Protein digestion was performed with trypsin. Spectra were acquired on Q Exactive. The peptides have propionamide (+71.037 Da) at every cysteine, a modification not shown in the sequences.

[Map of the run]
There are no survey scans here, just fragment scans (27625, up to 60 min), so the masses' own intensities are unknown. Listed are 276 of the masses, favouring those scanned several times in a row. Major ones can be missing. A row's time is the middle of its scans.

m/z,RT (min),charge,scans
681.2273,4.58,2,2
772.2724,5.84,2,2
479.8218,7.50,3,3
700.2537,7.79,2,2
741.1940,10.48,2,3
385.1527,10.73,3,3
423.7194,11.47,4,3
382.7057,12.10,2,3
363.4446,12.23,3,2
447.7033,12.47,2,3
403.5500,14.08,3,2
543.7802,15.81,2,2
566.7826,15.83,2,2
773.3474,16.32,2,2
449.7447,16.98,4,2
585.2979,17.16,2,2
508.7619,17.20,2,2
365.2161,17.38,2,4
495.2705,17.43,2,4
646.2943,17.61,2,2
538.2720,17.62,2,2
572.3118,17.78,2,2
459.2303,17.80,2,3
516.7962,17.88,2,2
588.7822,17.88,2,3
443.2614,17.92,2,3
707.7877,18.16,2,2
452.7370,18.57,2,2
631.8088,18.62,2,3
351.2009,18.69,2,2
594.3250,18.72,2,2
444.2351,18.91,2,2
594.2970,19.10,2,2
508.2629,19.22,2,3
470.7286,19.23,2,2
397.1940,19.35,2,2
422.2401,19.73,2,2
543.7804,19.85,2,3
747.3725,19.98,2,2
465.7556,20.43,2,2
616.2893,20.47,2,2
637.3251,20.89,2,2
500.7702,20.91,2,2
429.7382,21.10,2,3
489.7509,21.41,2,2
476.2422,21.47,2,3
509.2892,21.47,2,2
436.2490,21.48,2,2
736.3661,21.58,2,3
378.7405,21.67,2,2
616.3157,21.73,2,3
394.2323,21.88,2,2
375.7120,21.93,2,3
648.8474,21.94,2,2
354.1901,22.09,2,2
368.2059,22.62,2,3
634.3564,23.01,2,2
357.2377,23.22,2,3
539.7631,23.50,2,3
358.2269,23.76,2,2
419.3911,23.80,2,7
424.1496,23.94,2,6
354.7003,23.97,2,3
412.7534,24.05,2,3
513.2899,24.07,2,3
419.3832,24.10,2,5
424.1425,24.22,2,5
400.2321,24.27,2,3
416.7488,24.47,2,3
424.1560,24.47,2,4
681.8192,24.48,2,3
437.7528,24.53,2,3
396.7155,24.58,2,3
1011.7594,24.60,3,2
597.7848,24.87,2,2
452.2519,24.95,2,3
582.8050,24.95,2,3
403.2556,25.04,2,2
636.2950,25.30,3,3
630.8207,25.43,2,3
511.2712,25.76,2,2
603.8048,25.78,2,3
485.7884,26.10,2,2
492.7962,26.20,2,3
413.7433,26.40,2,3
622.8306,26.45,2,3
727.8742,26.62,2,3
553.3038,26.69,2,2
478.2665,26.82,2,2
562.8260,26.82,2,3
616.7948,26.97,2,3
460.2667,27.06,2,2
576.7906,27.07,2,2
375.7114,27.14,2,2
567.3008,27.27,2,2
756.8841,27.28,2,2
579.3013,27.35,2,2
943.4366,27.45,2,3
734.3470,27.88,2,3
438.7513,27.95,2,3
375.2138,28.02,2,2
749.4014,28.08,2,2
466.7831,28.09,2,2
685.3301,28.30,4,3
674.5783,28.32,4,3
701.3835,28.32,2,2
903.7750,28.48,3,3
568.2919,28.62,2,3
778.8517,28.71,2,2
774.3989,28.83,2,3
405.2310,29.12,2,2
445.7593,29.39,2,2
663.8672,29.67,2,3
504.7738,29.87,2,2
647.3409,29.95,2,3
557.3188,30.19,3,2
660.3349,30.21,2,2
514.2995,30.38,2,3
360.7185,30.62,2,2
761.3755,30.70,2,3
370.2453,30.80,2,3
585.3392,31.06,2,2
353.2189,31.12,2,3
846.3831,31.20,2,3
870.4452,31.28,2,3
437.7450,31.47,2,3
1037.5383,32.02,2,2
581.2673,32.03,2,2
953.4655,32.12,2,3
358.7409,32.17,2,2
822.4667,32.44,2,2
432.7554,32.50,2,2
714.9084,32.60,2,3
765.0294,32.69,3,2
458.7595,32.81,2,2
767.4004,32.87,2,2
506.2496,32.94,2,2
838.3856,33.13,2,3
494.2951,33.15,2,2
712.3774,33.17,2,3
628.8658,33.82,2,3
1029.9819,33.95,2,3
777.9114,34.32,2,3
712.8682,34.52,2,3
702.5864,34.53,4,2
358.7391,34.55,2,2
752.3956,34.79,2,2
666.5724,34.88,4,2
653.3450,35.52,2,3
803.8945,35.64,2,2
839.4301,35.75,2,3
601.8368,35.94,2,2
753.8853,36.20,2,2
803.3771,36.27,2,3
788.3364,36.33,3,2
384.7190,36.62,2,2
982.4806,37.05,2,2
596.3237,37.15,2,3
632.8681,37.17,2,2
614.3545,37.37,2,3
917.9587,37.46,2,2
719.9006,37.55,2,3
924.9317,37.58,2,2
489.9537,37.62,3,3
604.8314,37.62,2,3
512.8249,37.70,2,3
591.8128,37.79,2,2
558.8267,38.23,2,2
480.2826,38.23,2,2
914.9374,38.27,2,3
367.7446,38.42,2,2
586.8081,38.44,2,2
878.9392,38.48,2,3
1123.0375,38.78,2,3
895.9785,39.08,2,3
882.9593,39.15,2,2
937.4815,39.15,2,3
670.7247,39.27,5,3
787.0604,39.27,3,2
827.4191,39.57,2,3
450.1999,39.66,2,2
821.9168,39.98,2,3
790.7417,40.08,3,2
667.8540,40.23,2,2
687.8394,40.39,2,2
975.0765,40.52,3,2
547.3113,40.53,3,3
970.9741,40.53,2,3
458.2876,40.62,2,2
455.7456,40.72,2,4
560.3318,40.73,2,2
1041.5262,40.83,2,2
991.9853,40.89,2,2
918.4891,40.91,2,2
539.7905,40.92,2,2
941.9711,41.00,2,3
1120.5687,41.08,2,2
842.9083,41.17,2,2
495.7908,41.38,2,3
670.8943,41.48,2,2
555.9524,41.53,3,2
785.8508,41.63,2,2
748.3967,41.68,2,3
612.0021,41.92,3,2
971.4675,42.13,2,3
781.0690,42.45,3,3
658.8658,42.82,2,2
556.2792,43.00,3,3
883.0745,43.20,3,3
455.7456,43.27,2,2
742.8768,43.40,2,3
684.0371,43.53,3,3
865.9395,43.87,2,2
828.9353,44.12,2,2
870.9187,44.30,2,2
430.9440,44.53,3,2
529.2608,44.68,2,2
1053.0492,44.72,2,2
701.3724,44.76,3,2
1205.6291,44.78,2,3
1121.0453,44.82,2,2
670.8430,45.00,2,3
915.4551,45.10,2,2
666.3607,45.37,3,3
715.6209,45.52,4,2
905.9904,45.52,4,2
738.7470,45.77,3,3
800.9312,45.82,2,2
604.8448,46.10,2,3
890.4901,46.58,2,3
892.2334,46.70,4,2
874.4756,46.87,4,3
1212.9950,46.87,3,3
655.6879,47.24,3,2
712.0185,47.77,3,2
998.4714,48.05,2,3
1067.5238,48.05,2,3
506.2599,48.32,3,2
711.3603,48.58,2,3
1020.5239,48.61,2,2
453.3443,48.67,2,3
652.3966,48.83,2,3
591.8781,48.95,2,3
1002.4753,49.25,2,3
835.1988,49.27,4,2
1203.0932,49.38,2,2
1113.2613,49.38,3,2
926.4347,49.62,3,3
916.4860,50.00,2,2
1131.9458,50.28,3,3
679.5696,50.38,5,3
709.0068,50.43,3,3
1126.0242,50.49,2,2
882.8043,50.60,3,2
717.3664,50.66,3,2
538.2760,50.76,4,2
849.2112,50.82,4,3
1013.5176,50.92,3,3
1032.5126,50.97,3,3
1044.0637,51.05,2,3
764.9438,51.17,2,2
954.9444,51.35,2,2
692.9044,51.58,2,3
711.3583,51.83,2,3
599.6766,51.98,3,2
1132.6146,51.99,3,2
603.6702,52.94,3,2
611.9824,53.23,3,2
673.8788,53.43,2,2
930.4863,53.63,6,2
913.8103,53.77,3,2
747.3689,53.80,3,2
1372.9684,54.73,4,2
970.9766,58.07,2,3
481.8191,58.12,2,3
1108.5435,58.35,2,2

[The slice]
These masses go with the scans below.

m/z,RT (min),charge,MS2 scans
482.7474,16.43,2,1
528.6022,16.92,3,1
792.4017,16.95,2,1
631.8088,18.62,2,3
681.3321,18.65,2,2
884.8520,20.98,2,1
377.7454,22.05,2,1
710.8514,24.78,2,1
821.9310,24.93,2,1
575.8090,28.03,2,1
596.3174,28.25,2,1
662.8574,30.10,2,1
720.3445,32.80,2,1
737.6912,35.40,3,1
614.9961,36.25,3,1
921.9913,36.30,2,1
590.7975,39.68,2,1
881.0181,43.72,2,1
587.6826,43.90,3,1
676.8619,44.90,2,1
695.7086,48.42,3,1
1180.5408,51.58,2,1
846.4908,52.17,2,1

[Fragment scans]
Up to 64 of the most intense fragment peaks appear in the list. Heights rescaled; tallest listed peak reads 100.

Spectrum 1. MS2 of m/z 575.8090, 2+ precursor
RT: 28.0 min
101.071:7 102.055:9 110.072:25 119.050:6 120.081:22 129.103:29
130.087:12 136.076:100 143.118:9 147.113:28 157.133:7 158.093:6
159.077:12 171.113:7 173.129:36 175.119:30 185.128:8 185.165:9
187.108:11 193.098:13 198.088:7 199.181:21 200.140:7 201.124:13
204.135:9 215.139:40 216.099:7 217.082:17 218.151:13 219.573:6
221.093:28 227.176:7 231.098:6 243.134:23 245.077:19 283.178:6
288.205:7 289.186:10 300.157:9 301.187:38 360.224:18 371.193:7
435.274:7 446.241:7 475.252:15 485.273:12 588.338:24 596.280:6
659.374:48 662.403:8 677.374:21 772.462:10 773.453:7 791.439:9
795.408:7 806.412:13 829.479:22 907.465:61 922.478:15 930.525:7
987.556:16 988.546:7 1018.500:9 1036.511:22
Interpreted peaks: [(129.103, "y(1)-18"), (130.087, "y(1)-17"), (136.076, "Imm-Y"), (147.113, "y(1)"), (193.098, "a(2)"), (198.088, "GTG-18 internal"), (200.140, "y(2)-18"), (201.124, "y(2)-17"), (216.099, "GTG internal"), (218.151, "y(2)"), (221.093, "b(2)"), (289.186, "y(3)"), (300.157, "ALD internal"), (360.224, "y(4)"), (371.193, "ALDA internal"), (475.252, "y(5)"), (485.273, "y(11)-18^2+"), (588.338, "y(6)"), (659.374, "y(7)"), (772.462, "y(8)"), (829.479, "y(9)"), (930.525, "y(10)"), (987.556, "y(11)")]
Putative peptide: YGTGLALDAAAK
Confidence in the match: 99%
Probably co-isolated: IETENQFLR, 2+, precursor 575.30. Ions: y(1) 175.119, b(2) 243.134, y(2) 288.205, y(3) 435.274, y(5) 677.374, y(6) 806.412, y(7) 907.465, y(8) 1036.511

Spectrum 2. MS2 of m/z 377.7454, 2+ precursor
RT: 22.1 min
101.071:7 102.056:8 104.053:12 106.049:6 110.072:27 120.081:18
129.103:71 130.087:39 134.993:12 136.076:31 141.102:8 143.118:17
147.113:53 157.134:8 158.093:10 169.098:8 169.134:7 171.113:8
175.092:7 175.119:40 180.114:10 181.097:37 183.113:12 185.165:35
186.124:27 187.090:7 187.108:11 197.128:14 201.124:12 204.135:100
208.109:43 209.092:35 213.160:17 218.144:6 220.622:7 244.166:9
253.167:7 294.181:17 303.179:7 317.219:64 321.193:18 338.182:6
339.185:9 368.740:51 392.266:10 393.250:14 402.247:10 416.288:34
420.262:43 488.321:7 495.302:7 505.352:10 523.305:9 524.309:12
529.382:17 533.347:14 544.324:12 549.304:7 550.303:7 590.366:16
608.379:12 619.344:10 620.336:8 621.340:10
Interpreted peaks: [(101.071, "a(1)"), (129.103, "y(1)-18"), (130.087, "y(1)-17"), (143.118, "LG-28 internal"), (147.113, "y(1)"), (171.113, "LG internal"), (185.165, "LV-28 internal"), (186.124, "y(2)-18"), (187.108, "y(2)-17"), (204.135, "y(2)"), (208.109, "b(2)-18"), (209.092, "b(2)-17"), (213.160, "LV internal"), (317.219, "y(3)"), (321.193, "b(3)-18"), (368.740, "prec-18^2+"), (416.288, "y(4)"), (420.262, "b(4)-18"), (533.347, "b(5)-18"), (590.366, "b(6)-18"), (608.379, "b(6)")]
Putative peptide: QPLVLGK
Confidence in the match: 65%
Other candidates: QPIVLGK 5%; none of these 30%
The sequence fits with Ile and with Leu.

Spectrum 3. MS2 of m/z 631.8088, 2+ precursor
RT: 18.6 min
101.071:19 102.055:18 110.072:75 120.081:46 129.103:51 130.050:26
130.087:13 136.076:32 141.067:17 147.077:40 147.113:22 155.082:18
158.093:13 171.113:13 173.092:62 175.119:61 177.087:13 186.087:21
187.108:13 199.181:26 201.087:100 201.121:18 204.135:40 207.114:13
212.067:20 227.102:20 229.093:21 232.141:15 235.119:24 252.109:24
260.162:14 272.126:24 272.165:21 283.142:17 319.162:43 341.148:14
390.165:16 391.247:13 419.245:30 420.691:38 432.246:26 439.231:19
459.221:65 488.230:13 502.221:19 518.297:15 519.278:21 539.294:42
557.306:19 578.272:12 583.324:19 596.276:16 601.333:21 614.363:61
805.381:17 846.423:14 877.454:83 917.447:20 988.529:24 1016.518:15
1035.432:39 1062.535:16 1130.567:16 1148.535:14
Interpreted peaks: [(101.071, "Imm-Q"), (102.055, "Imm-E"), (110.072, "Imm-H"), (173.092, "a(2)"), (177.087, "y(2)"), (201.087, "b(2)"), (272.126, "b(3)"), (283.142, "ANP internal"), (419.245, "PALH internal"), (439.231, "y(9)^2+"), (459.221, "y(5)"), (578.272, "y(6)-18"), (596.276, "y(6)"), (877.454, "y(9)"), (1062.535, "y(11)")]
Putative peptide: AEANPALHPGQSA
Confidence in the match: 99%

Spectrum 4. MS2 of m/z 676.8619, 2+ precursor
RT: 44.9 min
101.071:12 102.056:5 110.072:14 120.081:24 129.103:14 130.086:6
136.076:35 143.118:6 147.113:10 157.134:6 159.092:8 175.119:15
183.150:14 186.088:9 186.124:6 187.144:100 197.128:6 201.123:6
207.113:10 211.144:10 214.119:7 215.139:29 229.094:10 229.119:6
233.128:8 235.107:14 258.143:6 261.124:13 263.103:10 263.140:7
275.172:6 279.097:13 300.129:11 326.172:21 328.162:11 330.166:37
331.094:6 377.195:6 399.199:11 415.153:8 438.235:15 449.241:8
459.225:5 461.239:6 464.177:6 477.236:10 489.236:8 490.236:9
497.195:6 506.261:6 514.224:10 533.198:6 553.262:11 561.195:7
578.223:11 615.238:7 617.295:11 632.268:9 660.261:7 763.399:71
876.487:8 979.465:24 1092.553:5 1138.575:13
Interpreted peaks: [(101.071, "Imm-Q"), (120.081, "Imm-F"), (129.103, "y(1)-18"), (130.086, "y(1)-17"), (136.076, "Imm-Y"), (147.113, "y(1)"), (183.150, "IP-28 internal"), (187.144, "a(2)"), (197.128, "b(2)-18"), (201.123, "ID-28 internal"), (211.144, "IP internal"), (215.139, "b(2)"), (229.119, "ID internal"), (235.107, "DF-28 internal"), (258.143, "y(2)-17"), (263.103, "DF internal"), (275.172, "y(2)"), (279.097, "DY internal"), (326.172, "PLD internal"), (330.166, "b(3)"), (438.235, "y(3)"), (449.241, "a(4)"), (459.225, "b(4)-18"), (477.236, "b(4)"), (489.236, "PLDY internal"), (553.262, "y(4)"), (617.295, "PLDYQ internal"), (763.399, "y(6)"), (876.487, "y(7)"), (1138.575, "y(9)")]
Putative peptide: TIDFIPLDYQK
Confidence in the match: 99%

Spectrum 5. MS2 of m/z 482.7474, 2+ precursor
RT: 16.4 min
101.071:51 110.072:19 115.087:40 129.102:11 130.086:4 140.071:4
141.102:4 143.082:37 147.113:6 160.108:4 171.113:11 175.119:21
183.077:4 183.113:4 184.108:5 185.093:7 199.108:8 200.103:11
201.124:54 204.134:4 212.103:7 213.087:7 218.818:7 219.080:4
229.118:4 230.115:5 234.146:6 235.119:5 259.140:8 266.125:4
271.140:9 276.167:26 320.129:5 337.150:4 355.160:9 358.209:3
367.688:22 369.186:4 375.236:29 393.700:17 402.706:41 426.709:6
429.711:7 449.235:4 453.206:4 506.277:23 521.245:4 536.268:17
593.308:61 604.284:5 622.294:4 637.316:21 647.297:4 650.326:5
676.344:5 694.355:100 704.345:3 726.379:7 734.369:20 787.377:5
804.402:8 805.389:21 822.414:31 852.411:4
Interpreted peaks: [(101.071, "Imm-Q"), (115.087, "a(2)"), (143.082, "b(2)"), (175.119, "y(1)"), (183.113, "VT-18 internal"), (200.103, "AQ internal"), (201.124, "VT internal"), (212.103, "QT-18 internal"), (219.080, "SM internal"), (230.115, "QT internal"), (259.140, "y(2)-17"), (271.140, "b(3)"), (276.167, "y(2)"), (320.129, "TSM internal"), (355.160, "b(4)-17"), (358.209, "y(3)-17"), (375.236, "y(3)"), (402.706, "y(7)-18^2+"), (506.277, "y(4)"), (593.308, "y(5)"), (676.344, "y(6)-18"), (694.355, "y(6)"), (804.402, "y(7)-18"), (805.389, "y(7)-17"), (822.414, "y(7)")]
Putative peptide: AAQTSMVTR
Confidence in the match: 99%

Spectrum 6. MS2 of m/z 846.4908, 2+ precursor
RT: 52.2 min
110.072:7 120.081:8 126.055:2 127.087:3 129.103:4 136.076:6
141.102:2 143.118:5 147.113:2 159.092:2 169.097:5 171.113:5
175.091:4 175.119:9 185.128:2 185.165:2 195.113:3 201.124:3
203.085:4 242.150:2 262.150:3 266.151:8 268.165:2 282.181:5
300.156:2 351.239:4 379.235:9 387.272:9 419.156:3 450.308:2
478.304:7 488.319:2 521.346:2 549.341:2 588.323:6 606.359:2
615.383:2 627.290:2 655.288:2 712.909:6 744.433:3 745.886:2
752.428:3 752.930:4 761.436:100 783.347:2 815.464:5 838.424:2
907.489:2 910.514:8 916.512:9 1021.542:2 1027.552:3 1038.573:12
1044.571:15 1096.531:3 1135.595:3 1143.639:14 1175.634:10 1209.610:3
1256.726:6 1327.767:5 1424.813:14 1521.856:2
Interpreted peaks: [(141.102, "PA-28 internal"), (143.118, "a(2)"), (169.097, "PA internal"), (171.113, "b(2)"), (175.119, "y(1)"), (185.128, "AL internal"), (195.113, "PP internal"), (266.151, "PPA internal"), (268.165, "b(3)"), (282.181, "PAL internal"), (379.235, "LPPA internal"), (387.272, "y(3)"), (478.304, "PPALV internal"), (521.346, "a(6)"), (549.341, "b(6)"), (606.359, "PPALVQ internal"), (615.383, "y(5)"), (712.909, "y(13)^2+"), (744.433, "y(6)"), (752.428, "y(14)-18^2+"), (752.930, "y(14)-17^2+"), (761.436, "y(14)^2+"), (815.464, "y(7)"), (916.512, "y(8)"), (1027.552, "y(9)-17"), (1044.571, "y(9)"), (1143.639, "y(10)"), (1256.726, "y(11)"), (1327.767, "y(12)"), (1424.813, "y(13)"), (1521.856, "y(14)")]
Putative peptide: GLPPALVQTAELDVLR
Confidence in the match: 99%
Probably co-isolated: AMTDVHQFFQLLSR, 2+, precursor 846.93. Ions: b(2) 203.085, y(2) 262.150, y(4) 488.319, b(6) 655.288, b(7) 783.347, y(7) 910.514, y(8) 1038.573, y(9) 1175.634

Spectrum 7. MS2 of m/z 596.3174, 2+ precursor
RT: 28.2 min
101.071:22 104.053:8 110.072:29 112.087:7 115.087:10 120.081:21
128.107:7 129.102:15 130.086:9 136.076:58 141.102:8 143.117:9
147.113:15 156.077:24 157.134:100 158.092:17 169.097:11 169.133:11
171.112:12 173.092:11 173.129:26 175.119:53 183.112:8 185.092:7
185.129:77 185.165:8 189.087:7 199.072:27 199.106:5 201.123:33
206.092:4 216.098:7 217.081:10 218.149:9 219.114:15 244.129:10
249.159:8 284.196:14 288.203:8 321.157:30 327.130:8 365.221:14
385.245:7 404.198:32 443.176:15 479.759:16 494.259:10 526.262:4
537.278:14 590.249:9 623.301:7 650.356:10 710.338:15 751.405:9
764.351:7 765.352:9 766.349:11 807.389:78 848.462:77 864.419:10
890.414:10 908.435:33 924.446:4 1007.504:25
Interpreted peaks: [(120.081, "Imm-F"), (129.102, "y(1)-18"), (130.086, "y(1)-17"), (147.113, "y(1)"), (157.134, "a(2)"), (171.112, "TP-28 internal"), (185.092, "PS internal"), (185.129, "b(2)"), (189.087, "SE-28 internal"), (199.072, "SE-18 internal"), (199.106, "TP internal"), (201.123, "y(2)-17"), (217.081, "SE internal"), (218.149, "y(2)"), (219.114, "FA internal"), (284.196, "b(3)"), (365.221, "y(3)"), (385.245, "b(4)"), (404.198, "y(7)^2+"), (443.176, "PSEE internal"), (494.259, "y(4)"), (590.249, "PSEEF internal"), (623.301, "y(5)"), (710.338, "y(6)"), (807.389, "y(7)"), (908.435, "y(8)"), (1007.504, "y(9)")]
Putative peptide: AIVTPSEEFAK
Confidence in the match: 99%

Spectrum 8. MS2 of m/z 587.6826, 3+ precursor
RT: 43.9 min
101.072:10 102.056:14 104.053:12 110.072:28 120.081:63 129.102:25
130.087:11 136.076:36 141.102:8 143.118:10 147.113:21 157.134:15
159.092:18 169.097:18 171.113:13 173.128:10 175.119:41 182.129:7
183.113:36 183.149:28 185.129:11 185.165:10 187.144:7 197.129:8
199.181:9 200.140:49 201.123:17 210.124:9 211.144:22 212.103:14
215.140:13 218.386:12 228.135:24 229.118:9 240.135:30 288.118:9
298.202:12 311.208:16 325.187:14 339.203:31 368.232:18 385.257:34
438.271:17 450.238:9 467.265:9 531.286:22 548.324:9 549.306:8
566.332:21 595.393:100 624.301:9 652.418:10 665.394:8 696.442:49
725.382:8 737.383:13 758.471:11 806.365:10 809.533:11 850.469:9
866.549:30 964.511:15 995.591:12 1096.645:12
Interpreted peaks: [(101.072, "a(1)"), (102.056, "Imm-E"), (141.102, "PA-28 internal"), (143.118, "AV-28 internal"), (169.097, "PA internal"), (171.113, "AV internal"), (173.128, "VT-28 internal"), (175.119, "y(1)"), (183.113, "VT-18 internal"), (187.144, "IT-28 internal"), (197.129, "VP internal"), (200.140, "a(2)"), (201.123, "VT internal"), (210.124, "b(2)-18"), (215.140, "IT internal"), (228.135, "b(2)"), (240.135, "PAA internal"), (288.118, "TEG internal"), (298.202, "y(5)^2+"), (325.187, "b(3)"), (339.203, "VPAA internal"), (368.232, "y(3)-17"), (385.257, "y(3)"), (450.238, "b(5)-17"), (467.265, "b(5)"), (548.324, "b(6)-18"), (549.306, "b(6)-17"), (566.332, "b(6)"), (595.393, "y(5)"), (665.394, "b(7)"), (696.442, "y(6)"), (809.533, "y(7)"), (866.549, "y(8)"), (995.591, "y(9)"), (1096.645, "y(10)")]
Putative peptide: QVPAAVVTEGITPLPIR
Confidence in the match: 99%
Probably co-isolated: LPNLLDFQSK, 2+, precursor 587.83. Ions: y(1) 147.113, b(2) 211.144, b(4) 438.271, y(5) 624.301, y(6) 737.383, y(7) 850.469, y(8) 964.511

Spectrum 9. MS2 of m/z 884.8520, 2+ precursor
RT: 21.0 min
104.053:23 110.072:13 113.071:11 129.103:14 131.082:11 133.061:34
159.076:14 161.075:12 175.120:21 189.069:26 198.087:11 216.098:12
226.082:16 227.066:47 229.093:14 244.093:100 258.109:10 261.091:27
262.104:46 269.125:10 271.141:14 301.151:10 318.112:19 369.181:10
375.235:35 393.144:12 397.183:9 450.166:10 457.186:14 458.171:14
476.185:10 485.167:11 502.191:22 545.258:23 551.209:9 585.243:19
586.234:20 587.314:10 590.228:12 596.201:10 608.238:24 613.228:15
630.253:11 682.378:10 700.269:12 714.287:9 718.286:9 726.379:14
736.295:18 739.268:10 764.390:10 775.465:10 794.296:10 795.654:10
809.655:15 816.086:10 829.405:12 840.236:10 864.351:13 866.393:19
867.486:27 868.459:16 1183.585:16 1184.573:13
Interpreted peaks: [(104.053, "Imm-M"), (131.082, "a(2)"), (133.061, "y(1)"), (159.076, "b(2)"), (198.087, "GTG-18 internal"), (216.098, "GTG internal"), (244.093, "y(2)-18"), (262.104, "y(2)"), (318.112, "GME internal"), (393.144, "y(3)"), (450.166, "y(4)"), (485.167, "b(5)-17"), (502.191, "b(5)"), (551.209, "y(5)"), (590.228, "y(6)-18"), (608.238, "y(6)"), (613.228, "b(6)-17"), (630.253, "b(6)"), (718.286, "y(8)-18"), (736.295, "y(8)"), (864.351, "y(10)")]
Putative peptide: SANNDQSGMGAGAGTGMEN
Confidence in the match: 99%

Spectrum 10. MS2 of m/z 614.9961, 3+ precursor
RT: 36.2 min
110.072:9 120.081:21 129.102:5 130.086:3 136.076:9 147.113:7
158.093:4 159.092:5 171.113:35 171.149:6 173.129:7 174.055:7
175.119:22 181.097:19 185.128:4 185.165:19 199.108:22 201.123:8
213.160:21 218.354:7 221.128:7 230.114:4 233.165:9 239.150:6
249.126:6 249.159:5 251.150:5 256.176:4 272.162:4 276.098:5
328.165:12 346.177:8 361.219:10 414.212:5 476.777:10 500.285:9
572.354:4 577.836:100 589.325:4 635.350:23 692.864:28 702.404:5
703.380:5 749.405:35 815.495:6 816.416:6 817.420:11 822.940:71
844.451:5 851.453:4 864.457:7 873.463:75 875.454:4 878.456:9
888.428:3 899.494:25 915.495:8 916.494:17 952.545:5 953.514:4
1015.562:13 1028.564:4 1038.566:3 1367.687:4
Interpreted peaks: [(120.081, "Imm-F"), (158.093, "y(1)-17"), (171.113, "a(2)"), (175.119, "y(1)"), (181.097, "b(2)-18"), (199.108, "b(2)"), (221.128, "TF-28 internal"), (249.126, "TF internal"), (256.176, "y(2)-18"), (328.165, "b(3)-18"), (346.177, "b(3)"), (361.219, "y(3)"), (577.836, "y(10)^2+"), (589.325, "y(5)"), (635.350, "y(11)^2+"), (692.864, "y(12)^2+"), (703.380, "y(6)"), (749.405, "y(13)^2+"), (822.940, "y(14)^2+"), (864.457, "y(15)-18^2+"), (873.463, "y(15)^2+"), (899.494, "y(8)"), (1038.566, "y(9)-17"), (1367.687, "y(12)-17")]
Putative peptide: PTFIDDVRPVNVESVR
Confidence in the match: 99%

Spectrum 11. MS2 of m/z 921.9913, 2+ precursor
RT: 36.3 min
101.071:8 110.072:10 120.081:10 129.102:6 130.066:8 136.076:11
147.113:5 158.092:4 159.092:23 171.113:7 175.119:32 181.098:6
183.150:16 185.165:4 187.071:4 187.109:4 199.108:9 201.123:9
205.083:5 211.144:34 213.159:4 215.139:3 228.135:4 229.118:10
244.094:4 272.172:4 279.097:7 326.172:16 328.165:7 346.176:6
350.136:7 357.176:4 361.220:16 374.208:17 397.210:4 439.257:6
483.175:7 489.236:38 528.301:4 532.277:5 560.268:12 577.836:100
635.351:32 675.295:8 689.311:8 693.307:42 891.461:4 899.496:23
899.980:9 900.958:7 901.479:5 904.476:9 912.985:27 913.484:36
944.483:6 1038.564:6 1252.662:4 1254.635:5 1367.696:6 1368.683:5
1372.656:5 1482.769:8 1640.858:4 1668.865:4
Same neutral mass as scan 10, at another charge and at about the same time. Recurring here: that scan's b(2), b(3), y(1), y(3), y(8), y(10)^2+ and y(11)^2+.
Interpreted peaks: [(120.081, "Imm-F"), (158.092, "y(1)-17"), (171.113, "a(2)"), (175.119, "y(1)"), (181.098, "b(2)-18"), (187.109, "SV internal"), (199.108, "b(2)"), (201.123, "ID-28 internal"), (229.118, "ID internal"), (328.165, "b(3)-18"), (346.176, "b(3)"), (361.220, "y(3)"), (528.301, "y(9)^2+"), (577.836, "y(10)^2+"), (635.351, "y(11)^2+"), (689.311, "b(6)"), (899.496, "y(8)"), (912.985, "prec-18^2+"), (913.484, "prec-17^2+"), (944.483, "b(8)"), (1038.564, "y(9)-17"), (1252.662, "y(11)-17"), (1367.696, "y(12)-17"), (1482.769, "b(13)"), (1640.858, "a(15)"), (1668.865, "b(15)")]
Putative peptide: PTFIDDVRPVNVESVR
Confidence in the match: 99%

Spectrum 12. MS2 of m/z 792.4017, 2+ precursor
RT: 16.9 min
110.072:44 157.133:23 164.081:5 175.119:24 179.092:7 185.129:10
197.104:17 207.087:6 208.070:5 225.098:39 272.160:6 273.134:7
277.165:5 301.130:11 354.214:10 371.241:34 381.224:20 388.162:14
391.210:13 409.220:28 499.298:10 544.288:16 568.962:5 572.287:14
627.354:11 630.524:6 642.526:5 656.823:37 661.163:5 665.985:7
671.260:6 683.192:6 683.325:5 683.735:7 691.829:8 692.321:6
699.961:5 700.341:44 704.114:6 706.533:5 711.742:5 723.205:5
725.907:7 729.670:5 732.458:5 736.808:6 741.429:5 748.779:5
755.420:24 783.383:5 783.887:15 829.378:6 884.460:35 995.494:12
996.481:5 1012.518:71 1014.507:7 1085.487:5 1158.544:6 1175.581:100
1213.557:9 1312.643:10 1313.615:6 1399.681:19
Interpreted peaks: [(110.072, "Imm-H"), (157.133, "a(2)"), (175.119, "y(1)"), (185.129, "b(2)"), (197.104, "SH-28 internal"), (207.087, "SH-18 internal"), (225.098, "SH internal"), (272.160, "b(3)"), (273.134, "HY-28 internal"), (301.130, "HY internal"), (354.214, "y(3)-17"), (371.241, "y(3)"), (381.224, "a(4)"), (388.162, "SHY internal"), (391.210, "b(4)-18"), (409.220, "b(4)"), (499.298, "y(4)"), (544.288, "a(5)"), (572.287, "b(5)"), (627.354, "y(5)"), (656.823, "y(10)^2+"), (683.325, "b(6)-17"), (691.829, "y(11)-17^2+"), (700.341, "b(6)"), (755.420, "y(6)"), (783.887, "prec-17^2+"), (829.378, "b(7)"), (884.460, "y(7)"), (995.494, "y(8)-17"), (1012.518, "y(8)"), (1085.487, "b(9)"), (1158.544, "y(9)-17"), (1175.581, "y(9)"), (1213.557, "b(10)"), (1312.643, "y(10)"), (1399.681, "y(11)")]
Putative peptide: AISHYQEQQQPVR
Confidence in the match: 99%

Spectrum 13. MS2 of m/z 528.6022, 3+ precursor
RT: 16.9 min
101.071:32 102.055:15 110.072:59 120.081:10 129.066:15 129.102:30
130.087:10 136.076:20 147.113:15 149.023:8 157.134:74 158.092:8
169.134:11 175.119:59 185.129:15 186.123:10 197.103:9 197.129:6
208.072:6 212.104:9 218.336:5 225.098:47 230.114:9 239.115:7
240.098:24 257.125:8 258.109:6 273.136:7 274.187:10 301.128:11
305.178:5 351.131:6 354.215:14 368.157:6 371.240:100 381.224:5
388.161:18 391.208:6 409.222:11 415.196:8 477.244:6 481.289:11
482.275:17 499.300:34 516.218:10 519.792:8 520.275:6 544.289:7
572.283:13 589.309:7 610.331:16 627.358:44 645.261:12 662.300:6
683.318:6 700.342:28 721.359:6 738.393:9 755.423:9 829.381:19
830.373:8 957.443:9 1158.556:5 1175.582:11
Same neutral mass as scan 12, in a different charge state and at about the same time. The peaks in common include that scan's b(6), b(7), y(1), y(3), y(4), y(5), y(6) and y(9).
Interpreted peaks: [(101.071, "Imm-Q"), (102.055, "Imm-E"), (110.072, "Imm-H"), (136.076, "Imm-Y"), (157.134, "a(2)"), (158.092, "y(1)-17"), (169.134, "PV-28 internal"), (175.119, "y(1)"), (185.129, "b(2)"), (186.123, "y(3)^2+"), (197.103, "SH-28 internal"), (197.129, "PV internal"), (225.098, "SH internal"), (230.114, "QE-28 internal"), (240.098, "QE-18 internal"), (257.125, "QQ internal"), (258.109, "QE internal"), (273.136, "HY-28 internal"), (274.187, "y(2)"), (301.128, "HY internal"), (354.215, "y(3)-17"), (371.240, "y(3)"), (381.224, "a(4)"), (388.161, "SHY internal"), (391.208, "b(4)-18"), (409.222, "b(4)"), (415.196, "b(7)^2+"), (481.289, "y(4)-18"), (482.275, "y(4)-17"), (499.300, "y(4)"), (516.218, "SHYQ internal"), (544.289, "a(5)"), (572.283, "b(5)"), (610.331, "y(5)-17"), (627.358, "y(5)"), (683.318, "b(6)-17"), (700.342, "b(6)"), (738.393, "y(6)-17"), (755.423, "y(6)"), (829.381, "b(7)"), (957.443, "b(8)"), (1158.556, "y(9)-17"), (1175.582, "y(9)")]
Putative peptide: AISHYQEQQQPVR
Confidence in the match: 99%

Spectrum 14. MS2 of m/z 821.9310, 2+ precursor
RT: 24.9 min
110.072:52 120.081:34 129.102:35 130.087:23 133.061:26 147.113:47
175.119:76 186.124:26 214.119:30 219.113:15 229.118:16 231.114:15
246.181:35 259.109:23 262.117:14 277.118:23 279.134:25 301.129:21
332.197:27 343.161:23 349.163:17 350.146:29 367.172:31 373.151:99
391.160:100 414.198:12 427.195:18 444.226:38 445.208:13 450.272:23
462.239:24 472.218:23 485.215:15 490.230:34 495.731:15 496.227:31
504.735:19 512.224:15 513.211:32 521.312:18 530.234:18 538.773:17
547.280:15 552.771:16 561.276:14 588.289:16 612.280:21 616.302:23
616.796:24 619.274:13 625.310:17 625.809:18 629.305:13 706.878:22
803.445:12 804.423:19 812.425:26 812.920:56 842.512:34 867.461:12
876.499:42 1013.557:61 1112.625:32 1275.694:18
Interpreted peaks: [(110.072, "Imm-H"), (120.081, "Imm-F"), (129.102, "y(1)-18"), (130.087, "y(1)-17"), (147.113, "y(1)"), (246.181, "y(2)"), (301.129, "HY internal"), (349.163, "b(3)-18"), (350.146, "b(3)-17"), (367.172, "b(3)"), (450.272, "y(4)"), (495.731, "b(9)-18^2+"), (496.227, "b(9)-17^2+"), (504.735, "b(9)^2+"), (512.224, "b(4)-18"), (513.211, "b(4)-17"), (521.312, "y(5)"), (530.234, "b(4)"), (552.771, "b(10)-17^2+"), (561.276, "b(10)^2+"), (588.289, "b(11)-17^2+"), (612.280, "b(5)-17"), (616.302, "b(12)-18^2+"), (616.796, "b(12)-17^2+"), (625.310, "b(12)^2+"), (625.809, "b(12)^2+ iso1"), (629.305, "b(5)"), (706.878, "y(13)^2+"), (812.425, "prec-18^2+"), (812.920, "prec-17^2+"), (876.499, "y(9)"), (1013.557, "y(10)"), (1112.625, "y(11)"), (1275.694, "y(12)")]
Putative peptide: QTHYVHGANIAGFVK isolated at M+1
Confidence in the match: 99%

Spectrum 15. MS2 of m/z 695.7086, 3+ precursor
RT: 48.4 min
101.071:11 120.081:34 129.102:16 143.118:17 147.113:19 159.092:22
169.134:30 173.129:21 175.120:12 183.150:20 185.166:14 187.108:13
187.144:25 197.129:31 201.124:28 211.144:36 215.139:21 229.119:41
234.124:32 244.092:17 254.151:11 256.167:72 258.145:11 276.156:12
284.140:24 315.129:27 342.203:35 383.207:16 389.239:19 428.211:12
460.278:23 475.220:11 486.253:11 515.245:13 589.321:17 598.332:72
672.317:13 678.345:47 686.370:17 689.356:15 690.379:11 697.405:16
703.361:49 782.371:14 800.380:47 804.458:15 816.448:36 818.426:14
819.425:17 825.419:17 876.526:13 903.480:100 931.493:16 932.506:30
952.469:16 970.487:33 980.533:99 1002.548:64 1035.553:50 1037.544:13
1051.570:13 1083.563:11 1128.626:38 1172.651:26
Interpreted peaks: [(101.071, "Imm-Q"), (129.102, "y(1)-18"), (147.113, "y(1)"), (187.144, "a(2)"), (197.129, "b(2)-18"), (215.139, "b(2)"), (254.151, "b(3)-18"), (258.145, "y(2)-18"), (276.156, "y(2)"), (315.129, "GEQ internal"), (389.239, "y(3)"), (428.211, "GEQI internal"), (460.278, "y(4)"), (486.253, "b(5)"), (589.321, "y(5)"), (672.317, "b(7)"), (703.361, "y(6)"), (782.371, "b(8)-18"), (800.380, "b(8)"), (816.448, "y(7)"), (903.480, "y(8)"), (952.469, "b(10)-18"), (970.487, "b(10)"), (1002.548, "y(9)"), (1083.563, "b(11)"), (1172.651, "y(11)")]
Putative peptide: LTGVDGEQIGIVSLNEALEK
Confidence in the match: 99%

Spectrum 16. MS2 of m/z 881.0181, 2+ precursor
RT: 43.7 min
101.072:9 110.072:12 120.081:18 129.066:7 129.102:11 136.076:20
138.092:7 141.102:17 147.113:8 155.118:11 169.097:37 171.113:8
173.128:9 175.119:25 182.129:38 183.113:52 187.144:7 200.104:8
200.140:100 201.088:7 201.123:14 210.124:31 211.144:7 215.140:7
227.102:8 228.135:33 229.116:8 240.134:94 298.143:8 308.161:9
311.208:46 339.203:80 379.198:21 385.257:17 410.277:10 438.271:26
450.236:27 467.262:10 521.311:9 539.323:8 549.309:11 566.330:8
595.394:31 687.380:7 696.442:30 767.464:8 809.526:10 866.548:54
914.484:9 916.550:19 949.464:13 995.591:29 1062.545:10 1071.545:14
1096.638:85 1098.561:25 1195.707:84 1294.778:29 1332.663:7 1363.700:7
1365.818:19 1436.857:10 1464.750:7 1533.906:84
Same neutral mass as scan 8, in a different charge state and at about the same time. Recurring here: that scan's y(1), y(3), y(5), y(6), y(7), y(8), y(9) and y(10).
Interpreted peaks: [(101.072, "a(1)"), (141.102, "PA-28 internal"), (169.097, "PA internal"), (171.113, "AV internal"), (173.128, "VT-28 internal"), (175.119, "y(1)"), (183.113, "VT-18 internal"), (187.144, "IT-28 internal"), (200.140, "a(2)"), (201.123, "VT internal"), (210.124, "b(2)-18"), (211.144, "PL internal"), (215.140, "IT internal"), (228.135, "b(2)"), (240.134, "PAA internal"), (308.161, "b(3)-17"), (339.203, "VPAA internal"), (379.198, "b(4)-17"), (385.257, "y(3)"), (438.271, "PAAVV internal"), (450.236, "b(5)-17"), (467.262, "b(5)"), (539.323, "PAAVVT internal"), (549.309, "b(6)-17"), (566.330, "b(6)"), (595.394, "y(5)"), (696.442, "y(6)"), (809.526, "y(7)"), (866.548, "y(8)"), (995.591, "y(9)"), (1096.638, "y(10)"), (1195.707, "y(11)"), (1294.778, "y(12)"), (1365.818, "y(13)"), (1436.857, "y(14)"), (1533.906, "y(15)")]
Putative peptide: QVPAAVVTEGITPLPIR
Confidence in the match: 99%

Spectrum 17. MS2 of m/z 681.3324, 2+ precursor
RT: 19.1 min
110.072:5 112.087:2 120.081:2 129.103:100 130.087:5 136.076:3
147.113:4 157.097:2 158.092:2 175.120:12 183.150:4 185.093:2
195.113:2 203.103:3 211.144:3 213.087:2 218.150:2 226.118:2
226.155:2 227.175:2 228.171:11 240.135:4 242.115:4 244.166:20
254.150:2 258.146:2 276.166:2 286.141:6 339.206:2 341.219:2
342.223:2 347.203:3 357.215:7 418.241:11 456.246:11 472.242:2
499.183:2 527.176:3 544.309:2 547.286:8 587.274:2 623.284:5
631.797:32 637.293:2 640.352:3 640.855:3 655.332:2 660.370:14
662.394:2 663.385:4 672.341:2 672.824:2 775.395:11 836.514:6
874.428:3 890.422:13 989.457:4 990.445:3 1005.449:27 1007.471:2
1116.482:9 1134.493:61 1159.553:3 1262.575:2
Interpreted peaks: [(112.087, "Imm-R-17"), (158.092, "y(1)-17"), (175.120, "y(1)"), (211.144, "b(2)-17"), (228.171, "b(2)"), (240.135, "KE-18 internal"), (258.146, "KE internal"), (276.166, "y(2)"), (339.206, "b(3)-18"), (347.203, "y(3)"), (357.215, "b(3)"), (418.241, "y(4)"), (472.242, "b(4)"), (547.286, "y(5)"), (587.274, "b(5)"), (623.284, "y(11)-17^2+"), (631.797, "y(11)^2+"), (660.370, "y(6)"), (672.824, "prec-17^2+"), (775.395, "y(7)"), (890.422, "y(8)"), (1005.449, "y(9)"), (1116.482, "y(10)-18"), (1134.493, "y(10)"), (1262.575, "y(11)")]
Putative peptide: VKEDDDLEAATR
Confidence in the match: 99%

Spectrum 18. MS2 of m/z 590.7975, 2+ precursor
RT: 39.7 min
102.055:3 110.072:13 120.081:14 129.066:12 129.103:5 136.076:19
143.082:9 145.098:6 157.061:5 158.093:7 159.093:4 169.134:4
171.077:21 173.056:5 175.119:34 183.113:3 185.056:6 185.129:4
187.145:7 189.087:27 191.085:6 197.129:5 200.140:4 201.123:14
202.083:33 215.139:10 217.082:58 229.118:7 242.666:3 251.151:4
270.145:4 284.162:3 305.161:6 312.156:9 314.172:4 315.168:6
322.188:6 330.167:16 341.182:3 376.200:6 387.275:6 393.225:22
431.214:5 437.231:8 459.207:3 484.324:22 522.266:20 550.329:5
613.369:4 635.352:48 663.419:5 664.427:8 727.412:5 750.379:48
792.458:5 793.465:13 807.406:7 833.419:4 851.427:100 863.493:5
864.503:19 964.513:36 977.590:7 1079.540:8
Interpreted peaks: [(102.055, "Imm-E"), (120.081, "Imm-F"), (158.093, "y(1)-17"), (175.119, "y(1)"), (187.145, "IT-28 internal"), (189.087, "a(2)"), (197.129, "IT-18 internal"), (201.123, "DI-28 internal"), (215.139, "IT internal"), (217.082, "b(2)"), (229.118, "DI internal"), (305.161, "y(2)-17"), (312.156, "b(3)-18"), (314.172, "LEA internal"), (322.188, "y(2)"), (330.167, "b(3)"), (376.200, "y(3)-17"), (393.225, "y(3)"), (431.214, "b(4)"), (459.207, "TDLE internal"), (522.266, "y(4)"), (635.352, "y(5)"), (750.379, "y(6)"), (833.419, "y(7)-18"), (851.427, "y(7)"), (964.513, "y(8)"), (1079.540, "y(9)")]
Putative peptide: TDITDLEAFR
Confidence in the match: 99%

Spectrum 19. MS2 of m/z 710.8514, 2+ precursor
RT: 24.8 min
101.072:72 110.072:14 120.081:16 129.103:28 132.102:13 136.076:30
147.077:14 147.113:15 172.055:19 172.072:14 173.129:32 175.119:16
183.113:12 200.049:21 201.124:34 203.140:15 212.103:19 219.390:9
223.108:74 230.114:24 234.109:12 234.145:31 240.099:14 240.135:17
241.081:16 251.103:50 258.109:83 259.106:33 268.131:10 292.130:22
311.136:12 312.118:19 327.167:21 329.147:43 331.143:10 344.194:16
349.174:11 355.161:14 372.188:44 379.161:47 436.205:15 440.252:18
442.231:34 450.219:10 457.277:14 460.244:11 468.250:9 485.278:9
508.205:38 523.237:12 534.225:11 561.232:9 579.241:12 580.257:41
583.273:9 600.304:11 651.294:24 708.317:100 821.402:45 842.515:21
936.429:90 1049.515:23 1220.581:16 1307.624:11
Interpreted peaks: [(129.103, "y(1)-18"), (147.113, "y(1)"), (173.129, "a(2)"), (183.113, "b(2)-18"), (201.124, "b(2)"), (234.145, "y(2)"), (240.135, "b(3)-18"), (259.106, "SGN internal"), (344.194, "a(4)"), (349.174, "y(3)"), (355.161, "b(4)-17"), (372.188, "b(4)"), (436.205, "y(4)"), (457.277, "a(5)"), (468.250, "b(5)-17"), (485.278, "b(5)"), (523.237, "y(5)"), (580.257, "y(6)"), (583.273, "b(6)-17"), (600.304, "b(6)"), (651.294, "y(7)"), (708.317, "y(8)"), (821.402, "y(9)"), (936.429, "y(10)"), (1049.515, "y(11)"), (1220.581, "y(13)")]
Putative peptide: LSGNIDLGAGSSDSK
Confidence in the match: 50%
Other candidates: LSGNLDLGAGSSDSK 50%
The sequence fits with Ile and with Leu.

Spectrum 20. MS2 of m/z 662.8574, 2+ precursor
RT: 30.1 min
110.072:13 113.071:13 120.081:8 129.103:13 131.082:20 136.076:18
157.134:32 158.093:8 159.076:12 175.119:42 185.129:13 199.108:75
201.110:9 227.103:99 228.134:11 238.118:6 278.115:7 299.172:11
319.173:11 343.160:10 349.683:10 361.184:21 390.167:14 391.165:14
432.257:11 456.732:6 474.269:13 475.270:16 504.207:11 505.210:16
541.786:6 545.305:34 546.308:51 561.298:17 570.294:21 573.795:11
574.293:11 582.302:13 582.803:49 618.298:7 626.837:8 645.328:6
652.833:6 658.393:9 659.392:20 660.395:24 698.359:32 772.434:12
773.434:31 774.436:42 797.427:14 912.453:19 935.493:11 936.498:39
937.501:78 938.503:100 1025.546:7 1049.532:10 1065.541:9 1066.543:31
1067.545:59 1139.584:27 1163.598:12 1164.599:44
Interpreted peaks: none
Putative peptide: unassigned

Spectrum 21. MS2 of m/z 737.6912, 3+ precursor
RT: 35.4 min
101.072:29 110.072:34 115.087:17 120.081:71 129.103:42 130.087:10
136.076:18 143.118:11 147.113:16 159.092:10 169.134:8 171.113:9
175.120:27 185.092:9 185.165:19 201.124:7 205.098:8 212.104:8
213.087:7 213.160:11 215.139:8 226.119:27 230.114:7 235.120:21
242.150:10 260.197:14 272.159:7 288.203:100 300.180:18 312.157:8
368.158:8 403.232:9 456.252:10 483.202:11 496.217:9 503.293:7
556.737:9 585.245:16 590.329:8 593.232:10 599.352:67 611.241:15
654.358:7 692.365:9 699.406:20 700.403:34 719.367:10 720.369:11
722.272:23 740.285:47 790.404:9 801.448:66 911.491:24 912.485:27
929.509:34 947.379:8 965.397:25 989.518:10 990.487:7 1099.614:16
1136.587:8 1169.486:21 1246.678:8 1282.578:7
Interpreted peaks: [(101.072, "Imm-Q"), (110.072, "Imm-H"), (120.081, "Imm-F"), (143.118, "GL-28 internal"), (171.113, "GL internal"), (175.120, "y(1)"), (205.098, "FG internal"), (212.104, "QT-18 internal"), (213.087, "b(2)-18"), (226.119, "PQ internal"), (230.114, "QT internal"), (242.150, "LQ internal"), (288.203, "y(2)"), (300.180, "y(5)^2+"), (312.157, "PVD internal"), (368.158, "b(3)"), (403.232, "y(3)"), (456.252, "y(8)-18^2+"), (483.202, "b(8)^2+"), (496.217, "b(4)"), (556.737, "b(9)^2+"), (585.245, "b(10)^2+"), (593.232, "b(5)-18"), (599.352, "y(5)"), (611.241, "b(5)"), (700.403, "y(6)"), (722.272, "b(6)-18"), (740.285, "b(6)"), (801.448, "y(7)"), (911.491, "y(8)-18"), (912.485, "y(8)-17"), (929.509, "y(8)"), (947.379, "b(8)-18"), (965.397, "b(8)"), (1099.614, "y(10)"), (1169.486, "b(10)"), (1246.678, "y(11)"), (1282.578, "b(11)")]
Putative peptide: ETHQDEPQFGLQTTPVDLR
Confidence in the match: 90%

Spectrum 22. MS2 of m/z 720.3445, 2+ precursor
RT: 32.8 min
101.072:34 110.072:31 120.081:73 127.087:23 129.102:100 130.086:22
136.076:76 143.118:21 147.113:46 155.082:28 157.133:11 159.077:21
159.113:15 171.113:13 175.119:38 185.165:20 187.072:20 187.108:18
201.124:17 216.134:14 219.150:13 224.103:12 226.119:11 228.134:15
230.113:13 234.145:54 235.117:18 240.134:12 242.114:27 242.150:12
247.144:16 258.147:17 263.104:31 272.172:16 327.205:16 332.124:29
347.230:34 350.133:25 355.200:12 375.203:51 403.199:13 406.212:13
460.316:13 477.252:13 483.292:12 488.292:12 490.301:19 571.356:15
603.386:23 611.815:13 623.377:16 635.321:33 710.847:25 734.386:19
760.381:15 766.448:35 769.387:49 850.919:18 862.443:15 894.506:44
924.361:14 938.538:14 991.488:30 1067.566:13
Interpreted peaks: [(101.072, "Imm-Q"), (120.081, "Imm-F"), (129.102, "y(1)-18"), (130.086, "y(1)-17"), (147.113, "y(1)"), (230.113, "SAA internal"), (258.147, "y(2)-17"), (263.104, "b(2)"), (332.124, "b(3)-18"), (350.133, "b(3)"), (406.212, "y(3)"), (477.252, "y(4)"), (635.321, "y(6)"), (734.386, "y(7)"), (862.443, "y(8)"), (991.488, "y(9)")]
Putative peptide: FDSVEQVSAAMQK
Confidence in the match: 99%

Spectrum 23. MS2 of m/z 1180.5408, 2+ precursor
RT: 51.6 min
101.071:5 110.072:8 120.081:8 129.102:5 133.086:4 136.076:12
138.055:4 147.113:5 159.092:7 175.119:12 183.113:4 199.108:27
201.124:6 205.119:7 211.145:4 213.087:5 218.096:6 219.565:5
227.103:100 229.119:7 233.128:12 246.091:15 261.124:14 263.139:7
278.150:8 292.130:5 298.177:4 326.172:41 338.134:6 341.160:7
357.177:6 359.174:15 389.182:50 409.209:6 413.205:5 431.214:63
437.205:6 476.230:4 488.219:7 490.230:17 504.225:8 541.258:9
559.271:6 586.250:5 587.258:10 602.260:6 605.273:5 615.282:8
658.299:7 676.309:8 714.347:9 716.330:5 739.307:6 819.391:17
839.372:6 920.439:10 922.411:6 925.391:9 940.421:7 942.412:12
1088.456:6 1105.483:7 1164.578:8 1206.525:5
Interpreted peaks: none
Putative peptide: no reliable match

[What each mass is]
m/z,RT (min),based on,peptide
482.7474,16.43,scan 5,AAQTSMVTR
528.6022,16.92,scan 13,AISHYQEQQQPVR
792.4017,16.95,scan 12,AISHYQEQQQPVR
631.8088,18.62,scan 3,AEANPALHPGQSA
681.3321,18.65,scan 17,VKEDDDLEAATR
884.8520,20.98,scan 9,SANNDQSGMGAGAGTGMEN
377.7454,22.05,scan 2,QPLVLGK (uncertain)
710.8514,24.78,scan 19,LSGNIDLGAGSSDSK (I or L uncertain)
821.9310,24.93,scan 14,QTHYVHGANIAGFVK isolated at M+1
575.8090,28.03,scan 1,YGTGLALDAAAK
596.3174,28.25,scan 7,AIVTPSEEFAK
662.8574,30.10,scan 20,unknown
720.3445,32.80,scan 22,FDSVEQVSAAMQK
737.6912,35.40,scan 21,ETHQDEPQFGLQTTPVDLR
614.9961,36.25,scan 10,PTFIDDVRPVNVESVR
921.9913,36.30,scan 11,PTFIDDVRPVNVESVR
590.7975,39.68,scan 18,TDITDLEAFR
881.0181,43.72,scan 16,QVPAAVVTEGITPLPIR
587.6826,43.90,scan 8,QVPAAVVTEGITPLPIR
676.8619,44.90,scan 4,TIDFIPLDYQK
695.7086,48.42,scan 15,LTGVDGEQIGIVSLNEALEK
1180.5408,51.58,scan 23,unknown
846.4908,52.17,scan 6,GLPPALVQTAELDVLR